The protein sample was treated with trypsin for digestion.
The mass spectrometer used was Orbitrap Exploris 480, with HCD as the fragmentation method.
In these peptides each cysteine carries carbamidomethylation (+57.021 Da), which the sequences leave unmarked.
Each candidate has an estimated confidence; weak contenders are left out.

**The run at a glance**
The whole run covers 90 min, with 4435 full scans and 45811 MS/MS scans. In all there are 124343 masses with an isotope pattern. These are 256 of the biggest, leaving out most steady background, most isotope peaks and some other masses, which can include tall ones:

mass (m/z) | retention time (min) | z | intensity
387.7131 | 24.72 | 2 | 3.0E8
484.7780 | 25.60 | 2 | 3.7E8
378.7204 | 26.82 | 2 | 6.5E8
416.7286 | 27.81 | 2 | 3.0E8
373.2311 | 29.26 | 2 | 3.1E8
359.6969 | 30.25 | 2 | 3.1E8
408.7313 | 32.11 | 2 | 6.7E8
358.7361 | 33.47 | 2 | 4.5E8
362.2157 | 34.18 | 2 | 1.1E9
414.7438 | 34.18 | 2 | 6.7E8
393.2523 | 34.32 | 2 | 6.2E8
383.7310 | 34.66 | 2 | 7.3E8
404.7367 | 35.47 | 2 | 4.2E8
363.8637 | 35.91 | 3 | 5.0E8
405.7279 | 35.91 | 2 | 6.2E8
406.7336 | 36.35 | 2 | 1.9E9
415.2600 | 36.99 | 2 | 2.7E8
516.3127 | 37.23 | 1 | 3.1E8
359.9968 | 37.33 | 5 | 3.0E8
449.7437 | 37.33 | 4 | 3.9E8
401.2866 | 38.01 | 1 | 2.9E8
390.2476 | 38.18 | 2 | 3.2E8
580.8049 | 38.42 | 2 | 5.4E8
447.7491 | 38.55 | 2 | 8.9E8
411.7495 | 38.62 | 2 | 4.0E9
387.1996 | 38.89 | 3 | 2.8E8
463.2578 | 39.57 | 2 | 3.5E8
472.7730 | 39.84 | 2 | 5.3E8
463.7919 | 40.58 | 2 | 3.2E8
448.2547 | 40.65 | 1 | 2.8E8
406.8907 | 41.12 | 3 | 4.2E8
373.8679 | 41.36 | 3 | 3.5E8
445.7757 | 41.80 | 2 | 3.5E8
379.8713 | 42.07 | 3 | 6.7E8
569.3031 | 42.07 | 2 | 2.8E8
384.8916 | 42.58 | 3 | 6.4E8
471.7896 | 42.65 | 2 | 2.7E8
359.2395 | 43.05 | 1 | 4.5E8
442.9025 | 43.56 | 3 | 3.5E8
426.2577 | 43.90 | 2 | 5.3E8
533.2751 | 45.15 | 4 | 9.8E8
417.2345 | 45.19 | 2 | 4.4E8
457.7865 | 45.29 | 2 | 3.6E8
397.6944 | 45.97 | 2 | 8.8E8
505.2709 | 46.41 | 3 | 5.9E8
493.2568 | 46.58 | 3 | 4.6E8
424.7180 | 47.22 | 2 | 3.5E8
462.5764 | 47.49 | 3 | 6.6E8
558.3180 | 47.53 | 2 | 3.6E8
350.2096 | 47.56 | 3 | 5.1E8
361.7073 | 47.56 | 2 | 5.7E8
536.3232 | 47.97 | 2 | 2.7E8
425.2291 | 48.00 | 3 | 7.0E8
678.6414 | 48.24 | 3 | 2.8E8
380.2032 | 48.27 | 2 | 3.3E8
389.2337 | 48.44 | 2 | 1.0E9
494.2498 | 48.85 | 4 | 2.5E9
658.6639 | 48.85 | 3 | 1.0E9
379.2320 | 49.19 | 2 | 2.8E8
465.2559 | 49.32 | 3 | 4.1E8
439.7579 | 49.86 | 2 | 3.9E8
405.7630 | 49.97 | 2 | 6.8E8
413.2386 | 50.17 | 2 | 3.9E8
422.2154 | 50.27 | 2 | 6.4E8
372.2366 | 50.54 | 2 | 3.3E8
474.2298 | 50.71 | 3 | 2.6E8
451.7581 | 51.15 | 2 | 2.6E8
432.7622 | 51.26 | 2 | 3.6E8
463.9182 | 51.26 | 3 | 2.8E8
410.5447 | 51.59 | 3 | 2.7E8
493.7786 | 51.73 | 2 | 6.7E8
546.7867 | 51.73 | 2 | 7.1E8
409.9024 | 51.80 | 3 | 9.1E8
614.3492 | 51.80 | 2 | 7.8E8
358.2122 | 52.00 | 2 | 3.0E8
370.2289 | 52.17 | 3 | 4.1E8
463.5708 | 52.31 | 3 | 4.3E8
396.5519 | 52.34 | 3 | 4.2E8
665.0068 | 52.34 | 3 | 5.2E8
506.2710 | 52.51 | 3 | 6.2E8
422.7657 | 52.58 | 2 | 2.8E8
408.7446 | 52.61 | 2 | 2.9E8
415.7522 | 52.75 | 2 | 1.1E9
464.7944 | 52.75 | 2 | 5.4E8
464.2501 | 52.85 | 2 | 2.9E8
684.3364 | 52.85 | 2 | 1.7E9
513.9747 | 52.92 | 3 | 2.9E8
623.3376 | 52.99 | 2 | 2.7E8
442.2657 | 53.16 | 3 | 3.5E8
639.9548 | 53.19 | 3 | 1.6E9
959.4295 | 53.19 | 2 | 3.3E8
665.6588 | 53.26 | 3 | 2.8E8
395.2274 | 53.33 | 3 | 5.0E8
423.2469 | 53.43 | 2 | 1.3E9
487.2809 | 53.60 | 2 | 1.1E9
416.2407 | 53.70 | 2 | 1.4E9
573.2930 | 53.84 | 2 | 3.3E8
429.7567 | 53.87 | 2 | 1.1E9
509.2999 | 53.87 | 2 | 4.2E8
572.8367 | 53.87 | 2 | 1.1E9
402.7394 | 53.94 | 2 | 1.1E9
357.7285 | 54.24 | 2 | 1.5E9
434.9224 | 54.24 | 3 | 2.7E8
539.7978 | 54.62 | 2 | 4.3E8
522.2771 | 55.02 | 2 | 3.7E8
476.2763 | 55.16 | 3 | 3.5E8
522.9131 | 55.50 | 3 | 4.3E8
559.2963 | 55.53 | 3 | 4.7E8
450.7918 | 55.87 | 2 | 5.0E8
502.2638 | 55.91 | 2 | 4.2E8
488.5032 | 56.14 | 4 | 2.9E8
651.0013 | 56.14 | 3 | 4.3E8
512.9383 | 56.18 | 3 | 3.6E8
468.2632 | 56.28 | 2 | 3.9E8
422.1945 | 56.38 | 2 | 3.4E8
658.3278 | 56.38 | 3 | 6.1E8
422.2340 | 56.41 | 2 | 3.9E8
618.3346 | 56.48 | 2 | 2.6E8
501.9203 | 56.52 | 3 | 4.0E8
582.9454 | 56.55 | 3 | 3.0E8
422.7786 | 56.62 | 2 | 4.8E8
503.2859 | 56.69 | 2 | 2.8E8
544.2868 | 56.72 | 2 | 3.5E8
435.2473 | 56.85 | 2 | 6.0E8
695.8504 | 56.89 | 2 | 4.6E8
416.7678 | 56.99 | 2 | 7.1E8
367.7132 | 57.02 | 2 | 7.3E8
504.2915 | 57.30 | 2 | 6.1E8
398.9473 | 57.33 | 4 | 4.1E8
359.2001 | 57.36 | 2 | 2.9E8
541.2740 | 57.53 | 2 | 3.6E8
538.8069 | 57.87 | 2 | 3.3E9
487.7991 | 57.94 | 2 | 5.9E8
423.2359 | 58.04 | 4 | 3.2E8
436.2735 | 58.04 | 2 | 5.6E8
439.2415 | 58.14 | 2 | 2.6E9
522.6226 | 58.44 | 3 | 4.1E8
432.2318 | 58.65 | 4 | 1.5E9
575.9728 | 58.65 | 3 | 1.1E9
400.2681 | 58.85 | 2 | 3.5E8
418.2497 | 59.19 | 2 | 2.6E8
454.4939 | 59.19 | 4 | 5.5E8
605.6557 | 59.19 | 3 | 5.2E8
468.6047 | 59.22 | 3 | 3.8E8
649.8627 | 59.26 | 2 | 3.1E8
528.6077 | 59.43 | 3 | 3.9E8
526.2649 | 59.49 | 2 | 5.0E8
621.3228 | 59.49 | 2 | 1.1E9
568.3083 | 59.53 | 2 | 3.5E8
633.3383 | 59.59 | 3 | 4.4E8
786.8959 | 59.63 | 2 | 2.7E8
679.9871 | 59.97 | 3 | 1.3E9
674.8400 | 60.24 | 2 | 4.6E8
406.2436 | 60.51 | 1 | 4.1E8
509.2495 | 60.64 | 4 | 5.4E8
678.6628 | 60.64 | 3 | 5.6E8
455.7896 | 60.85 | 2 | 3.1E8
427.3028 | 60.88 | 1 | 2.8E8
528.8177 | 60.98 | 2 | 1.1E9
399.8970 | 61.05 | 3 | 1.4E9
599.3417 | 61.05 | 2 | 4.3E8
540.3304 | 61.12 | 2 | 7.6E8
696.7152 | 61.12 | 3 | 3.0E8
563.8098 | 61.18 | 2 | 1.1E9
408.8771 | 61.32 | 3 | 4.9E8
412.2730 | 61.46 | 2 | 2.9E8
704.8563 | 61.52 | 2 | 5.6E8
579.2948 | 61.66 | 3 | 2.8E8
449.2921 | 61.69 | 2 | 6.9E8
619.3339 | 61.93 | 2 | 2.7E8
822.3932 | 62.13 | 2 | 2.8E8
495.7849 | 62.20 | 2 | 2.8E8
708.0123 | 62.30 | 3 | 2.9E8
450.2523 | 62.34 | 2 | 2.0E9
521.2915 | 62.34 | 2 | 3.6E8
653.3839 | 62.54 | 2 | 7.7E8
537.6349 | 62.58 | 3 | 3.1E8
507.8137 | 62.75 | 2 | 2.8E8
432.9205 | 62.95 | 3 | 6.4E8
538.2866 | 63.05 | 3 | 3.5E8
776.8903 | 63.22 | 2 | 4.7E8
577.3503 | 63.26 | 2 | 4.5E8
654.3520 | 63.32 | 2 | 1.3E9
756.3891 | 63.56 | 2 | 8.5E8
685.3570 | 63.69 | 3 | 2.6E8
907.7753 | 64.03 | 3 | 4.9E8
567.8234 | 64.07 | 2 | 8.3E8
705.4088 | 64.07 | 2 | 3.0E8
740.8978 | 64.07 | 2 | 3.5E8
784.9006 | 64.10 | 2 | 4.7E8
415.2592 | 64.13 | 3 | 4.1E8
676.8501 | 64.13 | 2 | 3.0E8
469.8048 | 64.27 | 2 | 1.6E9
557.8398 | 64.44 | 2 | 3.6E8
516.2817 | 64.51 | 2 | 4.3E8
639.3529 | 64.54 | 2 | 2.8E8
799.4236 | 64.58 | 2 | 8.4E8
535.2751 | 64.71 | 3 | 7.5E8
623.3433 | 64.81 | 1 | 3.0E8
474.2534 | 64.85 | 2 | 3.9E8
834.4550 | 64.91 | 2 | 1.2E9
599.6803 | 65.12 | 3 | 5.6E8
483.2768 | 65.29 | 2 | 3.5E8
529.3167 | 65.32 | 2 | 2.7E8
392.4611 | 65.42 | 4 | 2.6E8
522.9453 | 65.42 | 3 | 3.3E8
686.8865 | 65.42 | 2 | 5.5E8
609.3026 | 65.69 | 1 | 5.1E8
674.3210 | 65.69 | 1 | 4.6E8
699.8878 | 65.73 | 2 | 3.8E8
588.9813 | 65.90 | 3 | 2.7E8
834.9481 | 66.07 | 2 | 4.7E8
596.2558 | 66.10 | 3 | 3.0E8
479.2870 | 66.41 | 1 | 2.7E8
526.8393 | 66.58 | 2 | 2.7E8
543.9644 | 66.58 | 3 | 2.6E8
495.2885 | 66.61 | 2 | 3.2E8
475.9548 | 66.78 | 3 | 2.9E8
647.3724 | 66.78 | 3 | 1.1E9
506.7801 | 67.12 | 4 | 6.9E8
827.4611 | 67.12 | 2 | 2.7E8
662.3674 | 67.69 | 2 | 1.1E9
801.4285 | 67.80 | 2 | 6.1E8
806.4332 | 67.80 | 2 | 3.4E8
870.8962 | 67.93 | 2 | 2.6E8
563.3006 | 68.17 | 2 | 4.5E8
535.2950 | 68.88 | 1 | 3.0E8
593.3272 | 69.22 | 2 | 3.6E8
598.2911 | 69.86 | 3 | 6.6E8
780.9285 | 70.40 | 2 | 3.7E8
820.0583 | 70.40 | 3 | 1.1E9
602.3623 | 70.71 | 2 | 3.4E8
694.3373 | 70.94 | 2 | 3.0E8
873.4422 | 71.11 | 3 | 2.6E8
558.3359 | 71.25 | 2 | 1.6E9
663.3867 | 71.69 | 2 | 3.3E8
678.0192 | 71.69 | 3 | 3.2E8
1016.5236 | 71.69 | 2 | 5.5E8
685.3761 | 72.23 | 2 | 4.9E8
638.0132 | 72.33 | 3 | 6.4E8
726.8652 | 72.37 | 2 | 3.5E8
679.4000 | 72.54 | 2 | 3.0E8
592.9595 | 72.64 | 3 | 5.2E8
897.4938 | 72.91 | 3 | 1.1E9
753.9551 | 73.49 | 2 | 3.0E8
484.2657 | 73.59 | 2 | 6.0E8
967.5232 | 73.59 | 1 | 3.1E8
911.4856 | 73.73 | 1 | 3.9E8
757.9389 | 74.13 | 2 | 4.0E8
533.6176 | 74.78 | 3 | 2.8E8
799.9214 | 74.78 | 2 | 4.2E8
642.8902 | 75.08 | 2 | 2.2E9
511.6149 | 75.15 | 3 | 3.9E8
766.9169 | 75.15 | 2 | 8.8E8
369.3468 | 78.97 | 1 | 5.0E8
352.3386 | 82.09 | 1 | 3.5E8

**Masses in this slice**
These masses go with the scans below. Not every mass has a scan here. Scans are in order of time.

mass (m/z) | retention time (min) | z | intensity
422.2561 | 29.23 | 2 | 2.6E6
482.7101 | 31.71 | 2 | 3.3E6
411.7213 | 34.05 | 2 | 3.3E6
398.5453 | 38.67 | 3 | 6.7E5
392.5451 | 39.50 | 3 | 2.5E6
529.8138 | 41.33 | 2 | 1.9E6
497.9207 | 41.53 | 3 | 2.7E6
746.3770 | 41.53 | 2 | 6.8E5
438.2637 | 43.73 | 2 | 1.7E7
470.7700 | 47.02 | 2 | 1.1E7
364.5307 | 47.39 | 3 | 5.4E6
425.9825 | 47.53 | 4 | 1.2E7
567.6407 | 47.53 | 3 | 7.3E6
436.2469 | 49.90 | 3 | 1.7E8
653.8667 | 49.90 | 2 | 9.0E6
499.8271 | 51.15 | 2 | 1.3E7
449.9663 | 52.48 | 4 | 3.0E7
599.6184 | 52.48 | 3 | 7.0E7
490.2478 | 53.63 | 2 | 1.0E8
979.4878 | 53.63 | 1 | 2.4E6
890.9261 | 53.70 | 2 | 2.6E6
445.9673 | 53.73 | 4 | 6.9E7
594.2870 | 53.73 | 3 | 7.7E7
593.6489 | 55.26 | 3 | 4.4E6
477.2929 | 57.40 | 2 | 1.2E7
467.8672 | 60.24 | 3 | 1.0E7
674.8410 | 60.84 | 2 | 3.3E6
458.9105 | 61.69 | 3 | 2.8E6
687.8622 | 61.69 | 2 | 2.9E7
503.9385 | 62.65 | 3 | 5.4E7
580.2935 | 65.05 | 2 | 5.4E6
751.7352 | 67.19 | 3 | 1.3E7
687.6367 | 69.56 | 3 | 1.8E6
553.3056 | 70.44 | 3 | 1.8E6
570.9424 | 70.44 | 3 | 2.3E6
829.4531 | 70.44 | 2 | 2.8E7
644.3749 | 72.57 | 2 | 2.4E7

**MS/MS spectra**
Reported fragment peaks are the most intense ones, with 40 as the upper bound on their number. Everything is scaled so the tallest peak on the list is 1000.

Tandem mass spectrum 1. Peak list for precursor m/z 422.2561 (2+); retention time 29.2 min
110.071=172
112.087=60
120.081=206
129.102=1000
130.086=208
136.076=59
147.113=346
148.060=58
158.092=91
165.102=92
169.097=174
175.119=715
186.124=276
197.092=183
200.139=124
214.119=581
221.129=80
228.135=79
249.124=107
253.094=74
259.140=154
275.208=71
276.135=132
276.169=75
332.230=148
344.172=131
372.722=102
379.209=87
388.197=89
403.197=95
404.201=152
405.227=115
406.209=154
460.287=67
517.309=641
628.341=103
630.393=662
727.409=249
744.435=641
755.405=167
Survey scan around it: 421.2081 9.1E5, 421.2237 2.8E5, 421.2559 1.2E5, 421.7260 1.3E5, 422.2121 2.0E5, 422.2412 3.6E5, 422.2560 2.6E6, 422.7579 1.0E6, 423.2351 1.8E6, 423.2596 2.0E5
Ranking: {"VNLGQGKK": "99%"}
Explained peaks: 147.113 = y1; 275.208 = y2; 332.230 = y3; 460.287 = y4; 517.309 = y5; 630.393 = y6; 744.435 = y7; 372.722 = y7++; 214.119 = b2; 129.102 = y1-H2O; 130.086 = y1-NH3; 727.409 = y7-NH3; 197.092 = b2-NH3; 186.124 = a2; 200.139 = internal NL-CO; 228.135 = internal NL

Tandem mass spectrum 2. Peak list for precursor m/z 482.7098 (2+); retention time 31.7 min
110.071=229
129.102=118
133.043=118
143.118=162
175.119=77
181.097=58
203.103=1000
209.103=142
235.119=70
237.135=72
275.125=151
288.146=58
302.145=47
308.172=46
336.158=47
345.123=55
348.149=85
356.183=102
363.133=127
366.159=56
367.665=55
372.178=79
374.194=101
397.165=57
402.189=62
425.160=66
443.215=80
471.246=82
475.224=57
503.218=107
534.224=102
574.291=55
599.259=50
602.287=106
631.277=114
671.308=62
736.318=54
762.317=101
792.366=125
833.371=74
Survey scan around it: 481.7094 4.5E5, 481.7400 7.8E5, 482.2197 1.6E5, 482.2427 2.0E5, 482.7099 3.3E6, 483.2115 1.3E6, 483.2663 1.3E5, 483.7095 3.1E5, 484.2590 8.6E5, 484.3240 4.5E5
Ranking: {"MPHHVCPS": "99%"}
Explained peaks: 203.103 = y2; 363.133 = y3; 599.259 = y5; 736.318 = y6; 833.371 = y7; 366.159 = b3; 503.218 = b4; 602.287 = b5; 762.317 = b6; 345.123 = y3-H2O; 348.149 = b3-H2O; 475.224 = a4; 574.291 = a5; 235.119 = internal PH; 237.135 = internal HV; 275.125 = internal HH; 372.178 = internal PHH; 374.194 = internal HHV; 397.165 = internal HVC; 471.246 = internal PHHV; 534.224 = internal HHVC; 631.277 = internal PHHVC; 110.071 = immonium H; 133.043 = immonium C(cam)

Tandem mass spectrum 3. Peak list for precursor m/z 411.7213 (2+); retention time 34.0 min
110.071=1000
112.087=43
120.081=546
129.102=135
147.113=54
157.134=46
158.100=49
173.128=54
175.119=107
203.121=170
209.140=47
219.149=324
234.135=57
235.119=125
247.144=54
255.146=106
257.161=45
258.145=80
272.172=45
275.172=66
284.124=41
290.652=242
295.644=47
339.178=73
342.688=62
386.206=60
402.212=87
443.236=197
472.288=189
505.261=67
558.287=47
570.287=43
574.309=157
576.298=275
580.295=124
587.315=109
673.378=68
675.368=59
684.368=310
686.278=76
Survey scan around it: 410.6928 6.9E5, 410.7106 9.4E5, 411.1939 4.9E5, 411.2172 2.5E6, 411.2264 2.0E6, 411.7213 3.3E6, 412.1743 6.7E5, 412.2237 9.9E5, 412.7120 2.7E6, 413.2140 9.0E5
Ranking: {"FVATEQK": "98%"}
Explained peaks: 147.113 = y1; 275.172 = y2; 505.261 = y4; 576.298 = y5; 675.368 = y6; 247.144 = b2; 129.102 = y1-H2O; 257.161 = y2-H2O; 258.145 = y2-NH3; 386.206 = y3-H2O; 558.287 = y5-H2O; 219.149 = a2; 120.081 = immonium F

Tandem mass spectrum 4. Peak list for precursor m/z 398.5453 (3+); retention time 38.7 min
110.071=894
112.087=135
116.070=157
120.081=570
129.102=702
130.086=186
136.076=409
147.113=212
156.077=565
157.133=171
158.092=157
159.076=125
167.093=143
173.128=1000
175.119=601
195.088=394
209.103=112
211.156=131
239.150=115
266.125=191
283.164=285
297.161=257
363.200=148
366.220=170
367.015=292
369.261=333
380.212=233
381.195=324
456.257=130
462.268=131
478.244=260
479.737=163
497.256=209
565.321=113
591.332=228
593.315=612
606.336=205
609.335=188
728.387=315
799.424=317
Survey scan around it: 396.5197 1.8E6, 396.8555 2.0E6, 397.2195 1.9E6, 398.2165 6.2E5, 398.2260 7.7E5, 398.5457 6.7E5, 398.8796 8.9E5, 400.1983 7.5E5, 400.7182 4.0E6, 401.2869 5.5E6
Ranking: {"SIGHAHLTMAR": "99%"}
Explained peaks: 175.119 = y1; 478.244 = y4; 591.332 = y5; 728.387 = y6; 799.424 = y7; 497.256 = y9++; 158.092 = y1-NH3; 173.128 = a2; 266.125 = internal GHA; 110.071 = immonium H; 112.087 = immonium R-NH3

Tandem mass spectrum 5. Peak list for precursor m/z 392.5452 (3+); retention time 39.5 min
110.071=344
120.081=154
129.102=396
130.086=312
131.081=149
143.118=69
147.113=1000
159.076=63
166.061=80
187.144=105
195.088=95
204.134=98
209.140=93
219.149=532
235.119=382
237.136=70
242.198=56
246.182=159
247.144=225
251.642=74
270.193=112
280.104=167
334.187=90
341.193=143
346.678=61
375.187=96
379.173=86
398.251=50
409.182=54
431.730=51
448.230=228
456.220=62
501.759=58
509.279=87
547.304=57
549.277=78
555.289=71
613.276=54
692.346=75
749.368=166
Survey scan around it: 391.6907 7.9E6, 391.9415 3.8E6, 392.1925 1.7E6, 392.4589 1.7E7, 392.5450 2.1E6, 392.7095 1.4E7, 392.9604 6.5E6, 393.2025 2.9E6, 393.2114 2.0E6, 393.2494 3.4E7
Ranking: {"SASSGRPLCLK": "55%"}
Explained peaks: 147.113 = y1; 509.279 = y9++; 159.076 = b2; 129.102 = y1-H2O; 130.086 = y1-NH3; 131.081 = a2

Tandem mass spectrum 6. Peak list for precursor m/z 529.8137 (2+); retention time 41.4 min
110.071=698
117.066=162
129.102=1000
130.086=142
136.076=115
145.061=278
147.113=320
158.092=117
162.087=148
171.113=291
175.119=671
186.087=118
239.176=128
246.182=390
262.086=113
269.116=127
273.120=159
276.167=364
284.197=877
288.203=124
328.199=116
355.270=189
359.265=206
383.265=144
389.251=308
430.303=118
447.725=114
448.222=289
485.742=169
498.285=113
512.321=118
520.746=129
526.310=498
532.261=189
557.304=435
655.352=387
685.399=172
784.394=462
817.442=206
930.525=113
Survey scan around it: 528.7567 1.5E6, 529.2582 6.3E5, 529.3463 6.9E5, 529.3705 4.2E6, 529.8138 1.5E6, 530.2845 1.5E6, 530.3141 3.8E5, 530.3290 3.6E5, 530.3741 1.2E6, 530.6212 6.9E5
Ranking: {"KLAESLVNGK": "90%", "KLGLETIER": "5%"}
More than one peptide fits the precursor and some of the fragments.
Explained peaks, taking the likeliest candidate: 147.113 = y1; 817.442 = y8; 930.525 = y9; 129.102 = y1-H2O; 130.086 = y1-NH3

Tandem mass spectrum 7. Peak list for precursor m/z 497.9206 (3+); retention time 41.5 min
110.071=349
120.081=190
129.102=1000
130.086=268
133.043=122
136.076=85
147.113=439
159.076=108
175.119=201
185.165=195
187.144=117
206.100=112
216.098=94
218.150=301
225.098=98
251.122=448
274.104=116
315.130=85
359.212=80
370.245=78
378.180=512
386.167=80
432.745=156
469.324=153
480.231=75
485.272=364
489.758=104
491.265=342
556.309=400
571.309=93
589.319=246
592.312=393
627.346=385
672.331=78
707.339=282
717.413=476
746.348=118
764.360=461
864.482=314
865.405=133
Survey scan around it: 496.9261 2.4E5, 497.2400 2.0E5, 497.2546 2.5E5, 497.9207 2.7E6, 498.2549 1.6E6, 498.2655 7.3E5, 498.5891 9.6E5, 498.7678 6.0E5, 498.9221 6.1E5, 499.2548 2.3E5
Ranking: {"KLQDAATGDTLCAK": "99%"}
Explained peaks: 147.113 = y1; 218.150 = y2; 378.180 = y3; 491.265 = y4; 592.312 = y5; 707.339 = y6; 764.360 = y7; 865.405 = y8; 370.245 = b3; 485.272 = b4; 556.309 = b5; 627.346 = b6; 129.102 = y1-H2O; 130.086 = y1-NH3; 746.348 = y7-H2O; 159.076 = internal TG; 274.104 = internal TGD; 315.130 = internal QDA; 386.167 = internal QDAA; 133.043 = immonium C(cam)

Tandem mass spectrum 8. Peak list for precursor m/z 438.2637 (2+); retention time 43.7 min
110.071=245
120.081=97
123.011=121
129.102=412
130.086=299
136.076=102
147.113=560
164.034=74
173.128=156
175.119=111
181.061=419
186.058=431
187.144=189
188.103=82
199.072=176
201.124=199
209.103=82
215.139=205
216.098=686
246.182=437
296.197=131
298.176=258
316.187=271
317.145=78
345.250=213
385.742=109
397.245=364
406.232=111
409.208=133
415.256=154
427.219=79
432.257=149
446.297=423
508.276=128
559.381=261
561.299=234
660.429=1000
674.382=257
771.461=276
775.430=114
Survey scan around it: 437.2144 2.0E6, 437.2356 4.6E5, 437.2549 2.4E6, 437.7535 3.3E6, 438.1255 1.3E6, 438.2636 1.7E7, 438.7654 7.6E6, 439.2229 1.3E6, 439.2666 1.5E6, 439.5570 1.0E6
Ranking: {"SQTLTVVK": "95%"}
Explained peaks: 147.113 = y1; 246.182 = y2; 345.250 = y3; 446.297 = y4; 559.381 = y5; 660.429 = y6; 216.098 = b2; 317.145 = b3; 129.102 = y1-H2O; 130.086 = y1-NH3; 215.139 = y4-NH3++; 771.461 = y7-NH3; 385.742 = y7-H2O++; 199.072 = b2-NH3; 188.103 = a2; 173.128 = internal TV-CO; 201.124 = internal TV; 298.176 = internal TLT-H2O; 316.187 = internal TLT; 415.256 = internal TLTV

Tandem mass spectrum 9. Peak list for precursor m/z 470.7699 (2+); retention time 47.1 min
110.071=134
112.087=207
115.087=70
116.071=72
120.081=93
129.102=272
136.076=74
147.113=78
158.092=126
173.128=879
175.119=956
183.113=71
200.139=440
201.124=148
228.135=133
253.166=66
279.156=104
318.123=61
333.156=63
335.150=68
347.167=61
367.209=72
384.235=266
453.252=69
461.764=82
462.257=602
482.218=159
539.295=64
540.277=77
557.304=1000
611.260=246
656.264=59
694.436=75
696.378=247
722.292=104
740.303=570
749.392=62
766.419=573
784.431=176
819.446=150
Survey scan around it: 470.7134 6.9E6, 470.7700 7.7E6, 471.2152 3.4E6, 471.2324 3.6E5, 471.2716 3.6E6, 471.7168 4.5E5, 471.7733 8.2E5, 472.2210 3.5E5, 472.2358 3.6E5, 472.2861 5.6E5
Ranking: {"NLRPLGDR": "95%"}
Explained peaks: 175.119 = y1; 347.167 = y3; 557.304 = y5; 279.156 = y5++; 228.135 = b2; 384.235 = b3; 766.419 = b7; 158.092 = y1-NH3; 539.295 = y5-H2O; 540.277 = y5-NH3; 696.378 = y6-NH3; 367.209 = b3-NH3; 749.392 = b7-NH3; 200.139 = a2; 461.764 = prec-H2O++; 462.257 = prec-NH3++; 112.087 = immonium R-NH3

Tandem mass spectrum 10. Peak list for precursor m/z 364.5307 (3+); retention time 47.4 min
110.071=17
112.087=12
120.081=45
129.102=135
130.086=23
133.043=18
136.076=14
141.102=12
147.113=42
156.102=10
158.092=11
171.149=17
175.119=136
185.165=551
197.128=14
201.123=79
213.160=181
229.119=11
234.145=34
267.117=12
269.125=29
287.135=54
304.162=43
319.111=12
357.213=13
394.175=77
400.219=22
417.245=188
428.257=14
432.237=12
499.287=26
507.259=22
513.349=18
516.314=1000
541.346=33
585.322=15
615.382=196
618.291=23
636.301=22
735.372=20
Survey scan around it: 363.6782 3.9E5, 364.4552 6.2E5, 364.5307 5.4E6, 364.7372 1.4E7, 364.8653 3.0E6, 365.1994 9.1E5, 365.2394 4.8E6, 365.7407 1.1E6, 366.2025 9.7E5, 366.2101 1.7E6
Ranking: {"DIKVEICSK": "90%"}
Explained peaks: 147.113 = y1; 234.145 = y2; 394.175 = y3; 507.259 = y4; 636.301 = y5; 735.372 = y6; 432.237 = y7++; 229.119 = b2; 357.213 = b3; 585.322 = b5; 129.102 = y1-H2O; 130.086 = y1-NH3; 618.291 = y5-H2O; 201.123 = a2; 133.043 = immonium C(cam)

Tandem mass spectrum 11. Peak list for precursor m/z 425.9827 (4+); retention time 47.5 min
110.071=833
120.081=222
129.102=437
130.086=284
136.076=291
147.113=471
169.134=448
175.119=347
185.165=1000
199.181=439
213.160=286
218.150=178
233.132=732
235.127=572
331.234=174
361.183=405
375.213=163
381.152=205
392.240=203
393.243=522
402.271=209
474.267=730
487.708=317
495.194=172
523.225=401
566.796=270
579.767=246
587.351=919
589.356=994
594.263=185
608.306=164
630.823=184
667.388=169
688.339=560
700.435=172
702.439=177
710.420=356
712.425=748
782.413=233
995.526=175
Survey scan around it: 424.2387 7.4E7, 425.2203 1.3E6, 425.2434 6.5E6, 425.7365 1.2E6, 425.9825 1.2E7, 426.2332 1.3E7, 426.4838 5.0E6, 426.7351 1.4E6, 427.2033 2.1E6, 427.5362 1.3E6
Ranking: {"VLIDGAHNVDGAHALAK": "99%"}
Explained peaks: 147.113 = y1; 218.150 = y2; 331.234 = y3; 402.271 = y4; 667.388 = y7; 782.413 = y8; 995.526 = y10; 566.796 = y11++; 630.823 = y13++; 688.339 = y14++; 213.160 = b2; 129.102 = y1-H2O; 130.086 = y1-NH3; 185.165 = a2; 381.152 = internal DGAH; 110.071 = immonium H

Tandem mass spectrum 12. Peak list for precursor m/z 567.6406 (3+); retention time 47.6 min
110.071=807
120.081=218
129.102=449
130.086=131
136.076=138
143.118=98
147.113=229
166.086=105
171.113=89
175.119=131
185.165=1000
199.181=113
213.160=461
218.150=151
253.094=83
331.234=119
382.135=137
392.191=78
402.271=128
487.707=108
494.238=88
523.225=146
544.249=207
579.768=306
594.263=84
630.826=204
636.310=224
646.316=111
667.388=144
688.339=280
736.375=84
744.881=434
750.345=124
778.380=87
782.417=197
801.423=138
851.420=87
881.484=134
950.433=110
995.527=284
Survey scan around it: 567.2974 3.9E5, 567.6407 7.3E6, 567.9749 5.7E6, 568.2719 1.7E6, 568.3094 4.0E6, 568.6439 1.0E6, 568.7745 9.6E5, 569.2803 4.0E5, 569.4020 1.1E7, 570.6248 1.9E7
Same neutral mass as scan 11, in a different charge state and at about the same time. Shared peaks include that scan's y2, y3, y4, y7, y8, y10, y13++ and y14++.
Ranking: {"VLIDGAHNVDGAHALAK": "99%"}
Explained peaks: 147.113 = y1; 218.150 = y2; 331.234 = y3; 402.271 = y4; 667.388 = y7; 782.417 = y8; 881.484 = y9; 995.527 = y10; 630.826 = y13++; 688.339 = y14++; 744.881 = y15++; 801.423 = y16++; 213.160 = b2; 129.102 = y1-H2O; 130.086 = y1-NH3; 736.375 = y15-NH3++; 185.165 = a2; 110.071 = immonium H

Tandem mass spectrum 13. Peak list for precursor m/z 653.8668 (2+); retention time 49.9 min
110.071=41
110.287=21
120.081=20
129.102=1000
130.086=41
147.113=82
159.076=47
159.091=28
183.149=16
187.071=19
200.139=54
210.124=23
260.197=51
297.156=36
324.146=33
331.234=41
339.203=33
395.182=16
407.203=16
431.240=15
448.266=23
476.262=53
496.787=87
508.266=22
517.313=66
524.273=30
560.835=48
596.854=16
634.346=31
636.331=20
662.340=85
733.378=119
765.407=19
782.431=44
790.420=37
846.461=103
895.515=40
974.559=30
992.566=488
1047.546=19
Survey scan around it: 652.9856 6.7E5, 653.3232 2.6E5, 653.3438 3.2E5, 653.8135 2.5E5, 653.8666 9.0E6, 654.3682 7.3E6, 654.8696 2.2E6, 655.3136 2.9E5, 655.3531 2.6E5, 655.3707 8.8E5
Ranking: {"DAKPLQHWALK": "99%"}
Explained peaks: 147.113 = y1; 260.197 = y2; 331.234 = y3; 517.313 = y4; 782.431 = y6; 895.515 = y7; 448.266 = y7++; 992.566 = y8; 496.787 = y8++; 560.835 = y9++; 187.071 = b2; 790.420 = b7; 1047.546 = b9; 524.273 = b9++; 129.102 = y1-H2O; 130.086 = y1-NH3; 765.407 = y6-NH3; 297.156 = b3-H2O; 636.331 = b6-NH3; 159.076 = a2; 200.139 = internal AK; 324.146 = internal HW; 339.203 = internal PLQ; 395.182 = internal HWA; 476.262 = internal PLQH; 508.266 = internal HWAL; 662.340 = internal PLQHW; 733.378 = internal PLQHWA; 110.071 = immonium H; 159.091 = immonium W

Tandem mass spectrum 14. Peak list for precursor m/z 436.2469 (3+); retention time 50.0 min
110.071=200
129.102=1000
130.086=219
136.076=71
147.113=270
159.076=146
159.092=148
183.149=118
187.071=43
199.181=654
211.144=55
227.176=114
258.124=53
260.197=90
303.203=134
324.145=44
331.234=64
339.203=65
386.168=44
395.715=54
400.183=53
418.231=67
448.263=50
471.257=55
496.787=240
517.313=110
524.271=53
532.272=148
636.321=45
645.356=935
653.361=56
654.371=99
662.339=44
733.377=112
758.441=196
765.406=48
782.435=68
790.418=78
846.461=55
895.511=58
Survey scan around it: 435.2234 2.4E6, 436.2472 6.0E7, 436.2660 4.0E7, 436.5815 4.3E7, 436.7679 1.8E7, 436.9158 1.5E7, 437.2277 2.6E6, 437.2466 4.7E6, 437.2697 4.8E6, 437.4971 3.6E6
Same neutral mass as scan 13, in a different charge state and at about the same time. The peaks in common include that scan's y1, y2, y3, y4, y6, y7, y7++ and y8++.
Ranking: {"DAKPLQHWALK": "99%"}
Explained peaks: 147.113 = y1; 260.197 = y2; 331.234 = y3; 517.313 = y4; 654.371 = y5; 782.435 = y6; 895.511 = y7; 448.263 = y7++; 496.787 = y8++; 187.071 = b2; 653.361 = b6; 790.418 = b7; 395.715 = b7++; 524.271 = b9++; 129.102 = y1-H2O; 130.086 = y1-NH3; 765.406 = y6-NH3; 159.076 = a2; 339.203 = internal PLQ; 662.339 = internal PLQHW; 733.377 = internal PLQHWA; 110.071 = immonium H; 159.092 = immonium W

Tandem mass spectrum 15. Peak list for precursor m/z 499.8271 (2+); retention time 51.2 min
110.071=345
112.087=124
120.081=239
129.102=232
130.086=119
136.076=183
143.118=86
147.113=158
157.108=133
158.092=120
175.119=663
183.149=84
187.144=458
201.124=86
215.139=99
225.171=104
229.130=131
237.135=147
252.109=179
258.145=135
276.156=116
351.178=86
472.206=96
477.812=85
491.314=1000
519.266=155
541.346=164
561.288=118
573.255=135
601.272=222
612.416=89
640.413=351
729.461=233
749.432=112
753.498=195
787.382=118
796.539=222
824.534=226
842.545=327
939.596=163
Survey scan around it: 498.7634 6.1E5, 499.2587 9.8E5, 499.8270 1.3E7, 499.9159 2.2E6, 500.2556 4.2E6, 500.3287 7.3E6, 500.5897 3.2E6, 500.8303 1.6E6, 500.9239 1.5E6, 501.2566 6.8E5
Ranking: {"RLGTLVLAR": "99%"}
Explained peaks: 175.119 = y1; 729.461 = y7; 842.545 = y8; 541.346 = b5; 640.413 = b6; 753.498 = b7; 824.534 = b8; 157.108 = y1-H2O; 158.092 = y1-NH3; 229.130 = y2-NH3; 612.416 = a6; 796.539 = a8; 491.314 = prec-NH3++; 187.144 = internal TL-CO; 215.139 = internal TL; 112.087 = immonium R-NH3

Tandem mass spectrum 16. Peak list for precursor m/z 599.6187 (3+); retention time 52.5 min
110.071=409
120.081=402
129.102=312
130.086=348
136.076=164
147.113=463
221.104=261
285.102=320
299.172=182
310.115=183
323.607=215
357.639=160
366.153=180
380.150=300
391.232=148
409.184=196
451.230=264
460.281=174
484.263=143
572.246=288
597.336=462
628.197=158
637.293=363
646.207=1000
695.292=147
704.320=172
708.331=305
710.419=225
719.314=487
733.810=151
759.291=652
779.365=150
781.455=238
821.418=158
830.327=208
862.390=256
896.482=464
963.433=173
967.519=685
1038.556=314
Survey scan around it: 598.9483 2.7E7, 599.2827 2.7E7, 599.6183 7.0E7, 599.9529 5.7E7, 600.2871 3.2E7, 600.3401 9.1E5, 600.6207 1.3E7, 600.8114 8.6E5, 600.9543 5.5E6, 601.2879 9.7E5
Ranking: {"M(ox)HCSNLAADALHEAIK": "99%"}
Explained peaks: 147.113 = y1; 597.336 = y5; 299.172 = y5++; 710.419 = y6; 781.455 = y7; 391.232 = y7++; 896.482 = y8; 967.519 = y9; 484.263 = y9++; 1038.556 = y10; 285.102 = b2; 646.207 = b5; 323.607 = b5++; 759.291 = b6; 380.150 = b6++; 830.327 = b7; 733.810 = b13++; 129.102 = y1-H2O; 130.086 = y1-NH3; 221.104 = b2-CH4SO; 628.197 = b5-H2O; 695.292 = b6-CH4SO; 451.230 = internal ALHE; 110.071 = immonium H
Probably mixed in: GHDVYFLTGTDENAQK/3 at m/z 598.95, with 310.115 = b3; 409.184 = b4; 572.246 = b5; 704.320 = y6; 719.314 = b6; 862.390 = y8; 963.433 = y9

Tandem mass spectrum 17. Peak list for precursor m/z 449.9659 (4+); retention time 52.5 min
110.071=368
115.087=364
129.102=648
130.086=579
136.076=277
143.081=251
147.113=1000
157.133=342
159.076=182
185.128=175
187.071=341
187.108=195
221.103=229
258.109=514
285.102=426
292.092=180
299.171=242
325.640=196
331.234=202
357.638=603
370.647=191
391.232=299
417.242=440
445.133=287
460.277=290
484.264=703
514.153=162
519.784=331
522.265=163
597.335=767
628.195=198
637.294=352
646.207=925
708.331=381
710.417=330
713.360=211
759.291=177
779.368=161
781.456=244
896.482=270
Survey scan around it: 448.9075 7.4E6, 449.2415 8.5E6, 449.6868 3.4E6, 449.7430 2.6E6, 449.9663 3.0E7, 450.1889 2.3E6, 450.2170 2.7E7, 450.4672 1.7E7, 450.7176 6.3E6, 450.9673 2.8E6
The same neutral mass as scan 16, in a different charge state and at about the same time. Recurring here: scan 16's y1, y5, y5++, y6, y7, y7++, y8 and y9++.
Ranking: {"M(ox)HCSNLAADALHEAIK": "99%"}
Explained peaks: 147.113 = y1; 331.234 = y3; 460.277 = y4; 597.335 = y5; 299.171 = y5++; 710.417 = y6; 781.456 = y7; 391.232 = y7++; 896.482 = y8; 484.264 = y9++; 519.784 = y10++; 285.102 = b2; 445.133 = b3; 646.207 = b5; 759.291 = b6; 129.102 = y1-H2O; 130.086 = y1-NH3; 221.103 = b2-CH4SO; 514.153 = b4-H2O; 628.195 = b5-H2O; 115.087 = internal AA-CO; 143.081 = internal AA; 157.133 = internal LA-CO; 159.076 = internal AD-CO; 185.128 = internal LA; 187.071 = internal AD; 258.109 = internal AAD; 110.071 = immonium H

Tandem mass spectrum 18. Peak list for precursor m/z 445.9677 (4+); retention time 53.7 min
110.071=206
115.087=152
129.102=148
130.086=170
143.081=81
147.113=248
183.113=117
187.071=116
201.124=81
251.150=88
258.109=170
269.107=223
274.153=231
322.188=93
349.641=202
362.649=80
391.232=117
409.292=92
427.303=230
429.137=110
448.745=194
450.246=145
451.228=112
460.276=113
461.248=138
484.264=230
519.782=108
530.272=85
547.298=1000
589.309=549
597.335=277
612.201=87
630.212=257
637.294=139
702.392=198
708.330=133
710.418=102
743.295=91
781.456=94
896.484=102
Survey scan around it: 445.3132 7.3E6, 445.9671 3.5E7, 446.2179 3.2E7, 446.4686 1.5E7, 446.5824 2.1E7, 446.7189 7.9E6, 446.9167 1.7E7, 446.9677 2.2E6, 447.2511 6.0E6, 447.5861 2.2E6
Compared with scan 16, this peptide measures about 15.99 Da lighter. The peaks in common include scan 16's y1, y5, y6, y7, y7++, y8 and y9++. Moved by the same mass: that scan's b2 to 269.107, b5 to 630.212, b6 to 743.295.
Ranking: {"MHCSNLAADALHEAIK": "99%"}
Explained peaks: 147.113 = y1; 460.276 = y4; 597.335 = y5; 710.418 = y6; 781.456 = y7; 391.232 = y7++; 896.484 = y8; 448.745 = y8++; 484.264 = y9++; 519.782 = y10++; 269.107 = b2; 429.137 = b3; 630.212 = b5; 743.295 = b6; 129.102 = y1-H2O; 130.086 = y1-NH3; 612.201 = b5-H2O; 258.109 = internal AAD; 322.188 = internal ALH; 451.228 = internal ALHE; 110.071 = immonium H

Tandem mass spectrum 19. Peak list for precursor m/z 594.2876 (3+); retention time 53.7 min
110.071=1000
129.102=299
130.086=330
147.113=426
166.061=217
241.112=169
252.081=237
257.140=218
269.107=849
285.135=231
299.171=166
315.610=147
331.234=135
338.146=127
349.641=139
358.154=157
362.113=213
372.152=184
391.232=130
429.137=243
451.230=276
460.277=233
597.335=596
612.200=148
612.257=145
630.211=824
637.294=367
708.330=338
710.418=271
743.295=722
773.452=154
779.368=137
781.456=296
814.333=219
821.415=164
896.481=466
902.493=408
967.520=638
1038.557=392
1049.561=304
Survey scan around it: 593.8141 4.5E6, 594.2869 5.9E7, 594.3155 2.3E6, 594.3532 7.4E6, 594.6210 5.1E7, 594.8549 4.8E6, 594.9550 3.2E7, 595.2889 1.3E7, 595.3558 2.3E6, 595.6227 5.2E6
The same neutral mass as scan 18, in a different charge state and at about the same time. Shared peaks include that scan's b6, y1, y4, y5, y6, y7, y7++ and y8.
Ranking: {"MHCSNLAADALHEAIK": "99%"}
Explained peaks: 147.113 = y1; 331.234 = y3; 460.277 = y4; 597.335 = y5; 299.171 = y5++; 710.418 = y6; 781.456 = y7; 391.232 = y7++; 896.481 = y8; 967.520 = y9; 1038.557 = y10; 269.107 = b2; 429.137 = b3; 630.211 = b5; 315.610 = b5++; 743.295 = b6; 372.152 = b6++; 814.333 = b7; 129.102 = y1-H2O; 130.086 = y1-NH3; 612.200 = b5-H2O; 241.112 = a2; 338.146 = internal HEA; 362.113 = internal CSN; 451.230 = internal ALHE; 110.071 = immonium H

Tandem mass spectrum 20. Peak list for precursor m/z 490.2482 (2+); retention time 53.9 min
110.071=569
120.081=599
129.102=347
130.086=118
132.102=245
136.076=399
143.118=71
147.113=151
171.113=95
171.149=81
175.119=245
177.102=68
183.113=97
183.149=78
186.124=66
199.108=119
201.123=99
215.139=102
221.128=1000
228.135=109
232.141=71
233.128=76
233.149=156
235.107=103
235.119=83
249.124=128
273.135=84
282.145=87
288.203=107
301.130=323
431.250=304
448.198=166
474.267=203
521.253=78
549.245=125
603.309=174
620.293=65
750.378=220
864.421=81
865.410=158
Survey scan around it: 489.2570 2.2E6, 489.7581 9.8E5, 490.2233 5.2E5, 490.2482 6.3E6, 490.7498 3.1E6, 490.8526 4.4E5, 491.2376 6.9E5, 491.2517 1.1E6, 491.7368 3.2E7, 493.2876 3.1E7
Ranking: {"TFYHPTTL": "95%"}
Explained peaks: 132.102 = y1; 233.149 = y2; 431.250 = y4; 249.124 = b2; 549.245 = b4; 215.139 = y2-H2O; 221.128 = a2; 521.253 = a4; 171.113 = internal PT-CO; 199.108 = internal PT; 235.119 = internal HP; 273.135 = internal YH-CO; 301.130 = internal YH; 448.198 = internal FYH; 110.071 = immonium H; 120.081 = immonium F; 136.076 = immonium Y

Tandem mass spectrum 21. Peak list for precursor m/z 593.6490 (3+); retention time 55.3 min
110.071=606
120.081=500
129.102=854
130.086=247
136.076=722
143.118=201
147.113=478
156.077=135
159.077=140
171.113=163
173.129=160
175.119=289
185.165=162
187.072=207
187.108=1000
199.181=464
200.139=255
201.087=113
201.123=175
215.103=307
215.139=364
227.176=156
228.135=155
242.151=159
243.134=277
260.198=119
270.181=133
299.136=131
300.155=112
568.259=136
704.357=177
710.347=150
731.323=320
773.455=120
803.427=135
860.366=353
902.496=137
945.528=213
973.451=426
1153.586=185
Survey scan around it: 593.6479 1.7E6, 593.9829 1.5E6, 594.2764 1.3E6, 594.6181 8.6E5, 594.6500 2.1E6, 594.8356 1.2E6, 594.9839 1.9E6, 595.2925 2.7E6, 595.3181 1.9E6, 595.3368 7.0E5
Ranking: {"GELQVVGATTIDEYRK": "90%"}
Explained peaks: 147.113 = y1; 710.347 = y5; 1153.586 = y10; 187.072 = b2; 300.155 = b3; 129.102 = y1-H2O; 130.086 = y1-NH3; 159.077 = a2; 228.135 = internal VGA; 136.076 = immonium Y

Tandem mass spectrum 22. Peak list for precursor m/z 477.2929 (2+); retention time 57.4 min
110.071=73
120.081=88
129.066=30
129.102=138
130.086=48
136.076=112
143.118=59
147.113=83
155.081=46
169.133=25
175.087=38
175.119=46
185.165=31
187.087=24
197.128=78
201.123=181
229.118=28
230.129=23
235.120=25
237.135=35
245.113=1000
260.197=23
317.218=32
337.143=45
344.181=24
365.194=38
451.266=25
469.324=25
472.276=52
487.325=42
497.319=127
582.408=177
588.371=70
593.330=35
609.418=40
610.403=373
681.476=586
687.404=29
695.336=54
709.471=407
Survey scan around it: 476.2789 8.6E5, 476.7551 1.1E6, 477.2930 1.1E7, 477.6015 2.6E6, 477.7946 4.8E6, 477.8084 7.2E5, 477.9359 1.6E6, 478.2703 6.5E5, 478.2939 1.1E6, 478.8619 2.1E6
Ranking: {"RGIAVIVPE": "35%"}
Explained peaks: 245.113 = y2; 344.181 = y3; 497.319 = b5; 610.403 = b6; 709.471 = b7; 469.324 = a5; 582.408 = a6; 681.476 = a7; 169.133 = internal VP-CO; 197.128 = internal VP

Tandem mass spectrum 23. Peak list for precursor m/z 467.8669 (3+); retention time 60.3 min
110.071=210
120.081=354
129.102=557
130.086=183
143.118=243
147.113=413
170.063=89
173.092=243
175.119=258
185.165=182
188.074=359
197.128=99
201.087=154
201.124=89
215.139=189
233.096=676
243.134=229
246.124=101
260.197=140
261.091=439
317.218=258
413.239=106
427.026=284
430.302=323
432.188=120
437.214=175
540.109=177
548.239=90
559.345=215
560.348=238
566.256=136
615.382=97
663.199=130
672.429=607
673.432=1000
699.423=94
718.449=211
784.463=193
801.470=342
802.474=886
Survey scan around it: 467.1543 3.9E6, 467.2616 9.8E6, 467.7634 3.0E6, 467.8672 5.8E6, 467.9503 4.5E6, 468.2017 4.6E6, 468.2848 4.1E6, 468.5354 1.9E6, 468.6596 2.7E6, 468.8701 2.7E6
Ranking: {"LQEIEGLEFDR and an iron(III) ion in place of three protons (+52.911 Da), position not fixed by the fragments": "40%"}
Explained peaks: 175.119 = y1; 437.214 = y3; 566.256 = y4; 548.239 = y4-H2O; 120.081 = immonium F

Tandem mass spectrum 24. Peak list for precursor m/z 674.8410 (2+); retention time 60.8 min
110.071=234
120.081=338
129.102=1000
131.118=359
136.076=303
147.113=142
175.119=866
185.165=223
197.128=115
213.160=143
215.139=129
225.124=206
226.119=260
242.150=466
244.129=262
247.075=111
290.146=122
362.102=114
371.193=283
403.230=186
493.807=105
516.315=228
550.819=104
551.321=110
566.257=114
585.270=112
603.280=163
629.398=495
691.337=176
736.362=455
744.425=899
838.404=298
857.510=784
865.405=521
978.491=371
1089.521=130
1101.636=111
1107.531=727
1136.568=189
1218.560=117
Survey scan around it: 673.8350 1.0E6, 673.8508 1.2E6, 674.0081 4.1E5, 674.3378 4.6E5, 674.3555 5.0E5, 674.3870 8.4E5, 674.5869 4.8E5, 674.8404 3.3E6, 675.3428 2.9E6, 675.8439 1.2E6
Ranking: {"LQEIEGLEFDR": "99%"}
Explained peaks: 175.119 = y1; 290.146 = y2; 566.257 = y4; 736.362 = y6; 865.405 = y7; 978.491 = y8; 1107.531 = y9; 242.150 = b2; 371.193 = b3; 1089.521 = y9-H2O; 1218.560 = y10-NH3; 225.124 = b2-NH3; 120.081 = immonium F
Probably mixed in: MDDKLDLILDR/2 at m/z 673.85, with 247.075 = b2; 362.102 = b3; 403.230 = y3; 516.315 = y4; 603.280 = b5; 629.398 = y5; 744.425 = y6; 857.510 = y7

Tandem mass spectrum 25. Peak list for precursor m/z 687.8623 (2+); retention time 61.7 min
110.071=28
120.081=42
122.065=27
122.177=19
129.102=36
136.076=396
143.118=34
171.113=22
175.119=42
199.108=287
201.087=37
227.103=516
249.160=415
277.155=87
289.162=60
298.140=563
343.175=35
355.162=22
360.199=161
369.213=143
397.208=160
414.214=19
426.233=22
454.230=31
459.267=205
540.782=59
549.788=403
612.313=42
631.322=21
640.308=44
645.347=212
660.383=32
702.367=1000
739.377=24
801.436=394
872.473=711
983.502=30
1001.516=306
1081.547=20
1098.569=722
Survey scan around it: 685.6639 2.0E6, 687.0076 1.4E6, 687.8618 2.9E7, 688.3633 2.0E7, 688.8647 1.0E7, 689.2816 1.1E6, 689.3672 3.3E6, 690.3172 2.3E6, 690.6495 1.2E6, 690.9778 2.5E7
Ranking: {"LYPEAVGWVAGGR": "99%"}
Explained peaks: 175.119 = y1; 289.162 = y3; 360.199 = y4; 459.267 = y5; 645.347 = y6; 702.367 = y7; 801.436 = y8; 872.473 = y9; 1001.516 = y10; 1098.569 = y11; 549.788 = y11++; 631.322 = y12++; 277.155 = b2; 343.175 = y4-NH3; 983.502 = y10-H2O; 1081.547 = y11-NH3; 540.782 = y11-H2O++; 249.160 = a2; 143.118 = internal AV-CO; 171.113 = internal AV; 199.108 = internal PE-CO; 201.087 = internal EA; 227.103 = internal PE; 298.140 = internal PEA; 397.208 = internal PEAV; 414.214 = internal AVGW; 454.230 = internal PEAVG; 640.308 = internal PEAVGW; 136.076 = immonium Y

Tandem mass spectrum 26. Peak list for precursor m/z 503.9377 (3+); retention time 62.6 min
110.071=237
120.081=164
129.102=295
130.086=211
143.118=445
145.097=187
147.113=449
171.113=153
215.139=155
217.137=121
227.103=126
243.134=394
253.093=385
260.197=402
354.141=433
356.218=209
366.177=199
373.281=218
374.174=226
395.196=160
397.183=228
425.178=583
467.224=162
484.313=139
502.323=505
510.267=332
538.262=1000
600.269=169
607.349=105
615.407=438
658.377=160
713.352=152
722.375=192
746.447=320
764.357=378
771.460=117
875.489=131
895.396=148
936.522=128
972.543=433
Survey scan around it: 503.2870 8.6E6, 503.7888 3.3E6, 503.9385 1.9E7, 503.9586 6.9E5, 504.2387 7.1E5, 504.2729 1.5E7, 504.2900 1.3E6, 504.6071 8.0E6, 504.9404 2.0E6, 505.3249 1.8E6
Ranking: {"ATDHIPEMIEIIK": "99%"}
Explained peaks: 147.113 = y1; 260.197 = y2; 373.281 = y3; 502.323 = y4; 615.407 = y5; 746.447 = y6; 875.489 = y7; 972.543 = y8; 425.178 = b4; 538.262 = b5; 764.357 = b7; 895.396 = b8; 129.102 = y1-H2O; 130.086 = y1-NH3; 484.313 = y4-H2O; 145.097 = a2; 397.183 = a4; 510.267 = a5; 215.139 = internal IE-CO; 227.103 = internal PE; 243.134 = internal IE; 253.093 = internal DH; 354.141 = internal TDH; 356.218 = internal IEI; 366.177 = internal DHI; 374.174 = internal EMI; 467.224 = internal TDHI; 600.269 = internal PEMIE; 713.352 = internal PEMIEI; 110.071 = immonium H

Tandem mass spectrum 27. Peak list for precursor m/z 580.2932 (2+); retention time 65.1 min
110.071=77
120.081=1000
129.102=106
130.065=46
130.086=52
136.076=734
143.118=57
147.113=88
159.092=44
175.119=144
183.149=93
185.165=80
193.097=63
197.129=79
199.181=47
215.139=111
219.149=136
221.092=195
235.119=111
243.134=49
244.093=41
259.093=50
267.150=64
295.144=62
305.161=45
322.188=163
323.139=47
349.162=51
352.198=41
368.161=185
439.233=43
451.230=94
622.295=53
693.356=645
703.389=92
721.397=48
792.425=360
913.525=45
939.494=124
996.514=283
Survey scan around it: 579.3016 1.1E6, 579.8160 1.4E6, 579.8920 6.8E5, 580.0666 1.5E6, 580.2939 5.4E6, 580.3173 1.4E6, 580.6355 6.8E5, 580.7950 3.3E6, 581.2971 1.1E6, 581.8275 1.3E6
Ranking: {"YGFVIEEFR": "99%"}
Explained peaks: 175.119 = y1; 322.188 = y2; 451.230 = y3; 693.356 = y5; 792.425 = y6; 939.494 = y7; 996.514 = y8; 221.092 = b2; 368.161 = b3; 305.161 = y2-NH3; 193.097 = a2; 215.139 = internal IE-CO; 243.134 = internal IE; 259.093 = internal EE; 120.081 = immonium F; 136.076 = immonium Y

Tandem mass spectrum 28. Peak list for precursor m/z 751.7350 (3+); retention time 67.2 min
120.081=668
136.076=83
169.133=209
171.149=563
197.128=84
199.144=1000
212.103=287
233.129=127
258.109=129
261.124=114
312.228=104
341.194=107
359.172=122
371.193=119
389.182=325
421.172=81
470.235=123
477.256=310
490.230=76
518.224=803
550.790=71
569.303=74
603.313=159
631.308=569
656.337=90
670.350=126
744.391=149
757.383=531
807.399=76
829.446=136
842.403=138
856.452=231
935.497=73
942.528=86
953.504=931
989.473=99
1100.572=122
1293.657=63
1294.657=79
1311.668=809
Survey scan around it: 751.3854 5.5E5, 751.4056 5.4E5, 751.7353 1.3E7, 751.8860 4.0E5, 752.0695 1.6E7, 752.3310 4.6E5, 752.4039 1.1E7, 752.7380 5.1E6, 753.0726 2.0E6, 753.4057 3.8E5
Ranking: {"VVIPYQEIPNFPVSTVEGHK": "99%"}
Explained peaks: 341.194 = y3; 470.235 = y4; 569.303 = y5; 670.350 = y6; 757.383 = y7; 856.452 = y8; 953.504 = y9; 477.256 = y9++; 1100.572 = y10; 550.790 = y10++; 1311.668 = y12; 656.337 = y12++; 199.144 = b2; 312.228 = b3; 829.446 = b7; 942.528 = b8; 935.497 = y9-H2O; 1293.657 = y12-H2O; 171.149 = a2; 169.133 = internal PV-CO; 197.128 = internal PV; 212.103 = internal PN; 233.129 = internal PY-CO; 258.109 = internal QE; 261.124 = internal PY; 359.172 = internal PNF; 371.193 = internal QEI; 389.182 = internal PYQ; 421.172 = internal YQE; 518.224 = internal PYQE; 631.308 = internal PYQEI; 120.081 = immonium F; 136.076 = immonium Y; 1294.657 = y12-H2O iso1

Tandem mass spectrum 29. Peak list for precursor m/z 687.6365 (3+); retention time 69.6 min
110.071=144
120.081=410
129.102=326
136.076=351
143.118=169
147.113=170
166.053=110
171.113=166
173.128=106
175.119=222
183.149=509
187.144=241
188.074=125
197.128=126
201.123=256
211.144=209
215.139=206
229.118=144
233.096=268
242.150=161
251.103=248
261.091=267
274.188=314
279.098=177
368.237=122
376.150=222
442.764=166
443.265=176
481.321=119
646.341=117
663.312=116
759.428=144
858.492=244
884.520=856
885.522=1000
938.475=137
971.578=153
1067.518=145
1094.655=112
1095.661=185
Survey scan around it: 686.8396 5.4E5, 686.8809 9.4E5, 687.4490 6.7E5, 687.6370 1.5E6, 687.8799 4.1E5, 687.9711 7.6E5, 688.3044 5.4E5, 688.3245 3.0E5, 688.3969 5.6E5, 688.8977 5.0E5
Ranking: {"MEVEDDFQEFKDMIER": "90%"}
Explained peaks: 175.119 = y1; 663.312 = y5; 938.475 = y7; 1067.518 = y8; 261.091 = b2; 233.096 = a2; 120.081 = immonium F
Probably mixed in: GLAYIVLAEEGIK/2 at m/z 688.40, with 147.113 = y1; 171.113 = b2; 242.150 = b3; 646.341 = y6; 759.428 = y7; 858.492 = y8; 971.578 = y9

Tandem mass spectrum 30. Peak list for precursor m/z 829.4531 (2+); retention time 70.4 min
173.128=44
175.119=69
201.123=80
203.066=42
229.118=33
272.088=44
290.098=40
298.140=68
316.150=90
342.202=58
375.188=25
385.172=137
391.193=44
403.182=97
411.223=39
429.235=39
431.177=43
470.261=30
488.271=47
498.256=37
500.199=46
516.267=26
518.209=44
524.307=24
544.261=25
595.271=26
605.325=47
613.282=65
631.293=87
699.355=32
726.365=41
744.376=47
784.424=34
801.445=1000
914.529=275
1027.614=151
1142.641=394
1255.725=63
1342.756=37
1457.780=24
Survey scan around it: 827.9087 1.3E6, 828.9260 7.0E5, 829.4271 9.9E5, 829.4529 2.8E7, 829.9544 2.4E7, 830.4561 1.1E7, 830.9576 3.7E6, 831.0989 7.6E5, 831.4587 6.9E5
Ranking: {"LSDSIDLLPVTISER": "99%"}
Explained peaks: 175.119 = y1; 391.193 = y3; 605.325 = y5; 801.445 = y7; 914.529 = y8; 1027.614 = y9; 1142.641 = y10; 1255.725 = y11; 1342.756 = y12; 1457.780 = y13; 201.123 = b2; 316.150 = b3; 403.182 = b4; 516.267 = b5; 631.293 = b6; 744.376 = b7; 784.424 = y7-NH3; 298.140 = b3-H2O; 385.172 = b4-H2O; 498.256 = b5-H2O; 613.282 = b6-H2O; 726.365 = b7-H2O; 173.128 = a2; 375.188 = a4; 488.271 = a5; 203.066 = internal SD; 229.118 = internal ID; 272.088 = internal SDS-H2O; 290.098 = internal SDS; 342.202 = internal IDL; 429.235 = internal SIDL; 431.177 = internal DSID

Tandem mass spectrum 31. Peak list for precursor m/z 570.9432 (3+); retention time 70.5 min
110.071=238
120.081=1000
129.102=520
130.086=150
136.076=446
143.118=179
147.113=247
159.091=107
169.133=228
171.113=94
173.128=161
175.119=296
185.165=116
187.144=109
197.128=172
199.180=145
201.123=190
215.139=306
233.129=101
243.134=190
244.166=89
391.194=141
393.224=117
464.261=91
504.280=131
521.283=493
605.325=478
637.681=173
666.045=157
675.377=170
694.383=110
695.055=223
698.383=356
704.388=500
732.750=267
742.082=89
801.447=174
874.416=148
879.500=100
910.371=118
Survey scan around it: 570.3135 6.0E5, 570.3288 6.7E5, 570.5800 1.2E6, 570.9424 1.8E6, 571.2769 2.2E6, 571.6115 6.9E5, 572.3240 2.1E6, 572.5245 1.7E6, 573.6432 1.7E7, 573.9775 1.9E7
Compared with scan 30, the neutral mass is about 52.92 Da heavier. The peaks in common include scan 30's b2, y1, y3, y5 and y7.
Ranking: {"LSDSIDLLPVTISER and an iron(III) ion in place of three protons (+52.911 Da), position not fixed by the fragments": "90%"}
Explained peaks: 175.119 = y1; 391.194 = y3; 504.280 = y4; 605.325 = y5; 704.388 = y6; 801.447 = y7; 201.123 = b2; 910.371 = b8; 173.128 = a2

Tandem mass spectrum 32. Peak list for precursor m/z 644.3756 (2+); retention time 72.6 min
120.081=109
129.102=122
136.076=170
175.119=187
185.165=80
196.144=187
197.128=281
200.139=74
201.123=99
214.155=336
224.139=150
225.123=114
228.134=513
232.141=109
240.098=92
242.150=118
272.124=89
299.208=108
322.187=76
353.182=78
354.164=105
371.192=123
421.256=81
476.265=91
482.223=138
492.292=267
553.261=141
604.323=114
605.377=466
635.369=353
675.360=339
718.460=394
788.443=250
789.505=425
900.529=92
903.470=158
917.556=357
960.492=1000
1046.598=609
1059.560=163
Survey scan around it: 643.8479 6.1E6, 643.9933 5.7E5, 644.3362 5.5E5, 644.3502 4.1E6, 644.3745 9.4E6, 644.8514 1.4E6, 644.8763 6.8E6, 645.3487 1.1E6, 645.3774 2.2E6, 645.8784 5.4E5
Ranking: {"QLEQAILAVFR": "99%"}
Explained peaks: 175.119 = y1; 322.187 = y2; 421.256 = y3; 492.292 = y4; 605.377 = y5; 718.460 = y6; 789.505 = y7; 917.556 = y8; 1046.598 = y9; 242.150 = b2; 371.192 = b3; 900.529 = y8-NH3; 224.139 = b2-H2O; 225.123 = b2-NH3; 353.182 = b3-H2O; 354.164 = b3-NH3; 482.223 = b4-NH3; 553.261 = b5-NH3; 214.155 = a2; 635.369 = prec-H2O++; 120.081 = immonium F

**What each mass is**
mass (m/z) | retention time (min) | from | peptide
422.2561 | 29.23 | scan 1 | VNLGQGKK
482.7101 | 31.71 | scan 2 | MPHHVCPS
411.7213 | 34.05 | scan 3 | FVATEQK
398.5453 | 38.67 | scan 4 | SIGHAHLTMAR
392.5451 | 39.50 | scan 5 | SASSGRPLCLK (uncertain)
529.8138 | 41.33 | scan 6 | KLAESLVNGK
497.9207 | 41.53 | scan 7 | KLQDAATGDTLCAK
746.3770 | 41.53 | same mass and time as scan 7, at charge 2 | KLQDAATGDTLCAK
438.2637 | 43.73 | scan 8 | SQTLTVVK
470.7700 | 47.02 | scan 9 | NLRPLGDR
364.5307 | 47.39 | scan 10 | DIKVEICSK
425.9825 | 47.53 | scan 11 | VLIDGAHNVDGAHALAK
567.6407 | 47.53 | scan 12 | VLIDGAHNVDGAHALAK
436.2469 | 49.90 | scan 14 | DAKPLQHWALK
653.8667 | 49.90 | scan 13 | DAKPLQHWALK
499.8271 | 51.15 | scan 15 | RLGTLVLAR
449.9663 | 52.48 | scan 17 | M(ox)HCSNLAADALHEAIK
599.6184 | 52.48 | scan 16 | M(ox)HCSNLAADALHEAIK
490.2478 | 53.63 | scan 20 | TFYHPTTL
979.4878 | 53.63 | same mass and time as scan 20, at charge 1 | TFYHPTTL
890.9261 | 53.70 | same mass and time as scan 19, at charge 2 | MHCSNLAADALHEAIK
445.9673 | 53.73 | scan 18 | MHCSNLAADALHEAIK
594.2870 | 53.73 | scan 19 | MHCSNLAADALHEAIK
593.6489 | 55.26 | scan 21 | GELQVVGATTIDEYRK
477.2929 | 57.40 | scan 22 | RGIAVIVPE (only a guess)
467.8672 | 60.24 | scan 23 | LQEIEGLEFDR with an iron(III) ion in place of three protons (+52.911 Da) (unlocalised) (only a guess)
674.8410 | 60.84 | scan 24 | LQEIEGLEFDR
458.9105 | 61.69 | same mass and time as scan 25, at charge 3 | LYPEAVGWVAGGR
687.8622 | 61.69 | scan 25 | LYPEAVGWVAGGR
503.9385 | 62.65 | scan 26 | ATDHIPEMIEIIK
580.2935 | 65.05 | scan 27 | YGFVIEEFR
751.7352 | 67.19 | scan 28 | VVIPYQEIPNFPVSTVEGHK
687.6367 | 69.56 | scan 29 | MEVEDDFQEFKDMIER
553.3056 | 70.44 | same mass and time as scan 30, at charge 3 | LSDSIDLLPVTISER
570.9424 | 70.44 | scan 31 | LSDSIDLLPVTISER + an iron(III) ion in place of three protons (+52.911 Da) (site open)
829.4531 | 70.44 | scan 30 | LSDSIDLLPVTISER
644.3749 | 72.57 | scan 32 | QLEQAILAVFR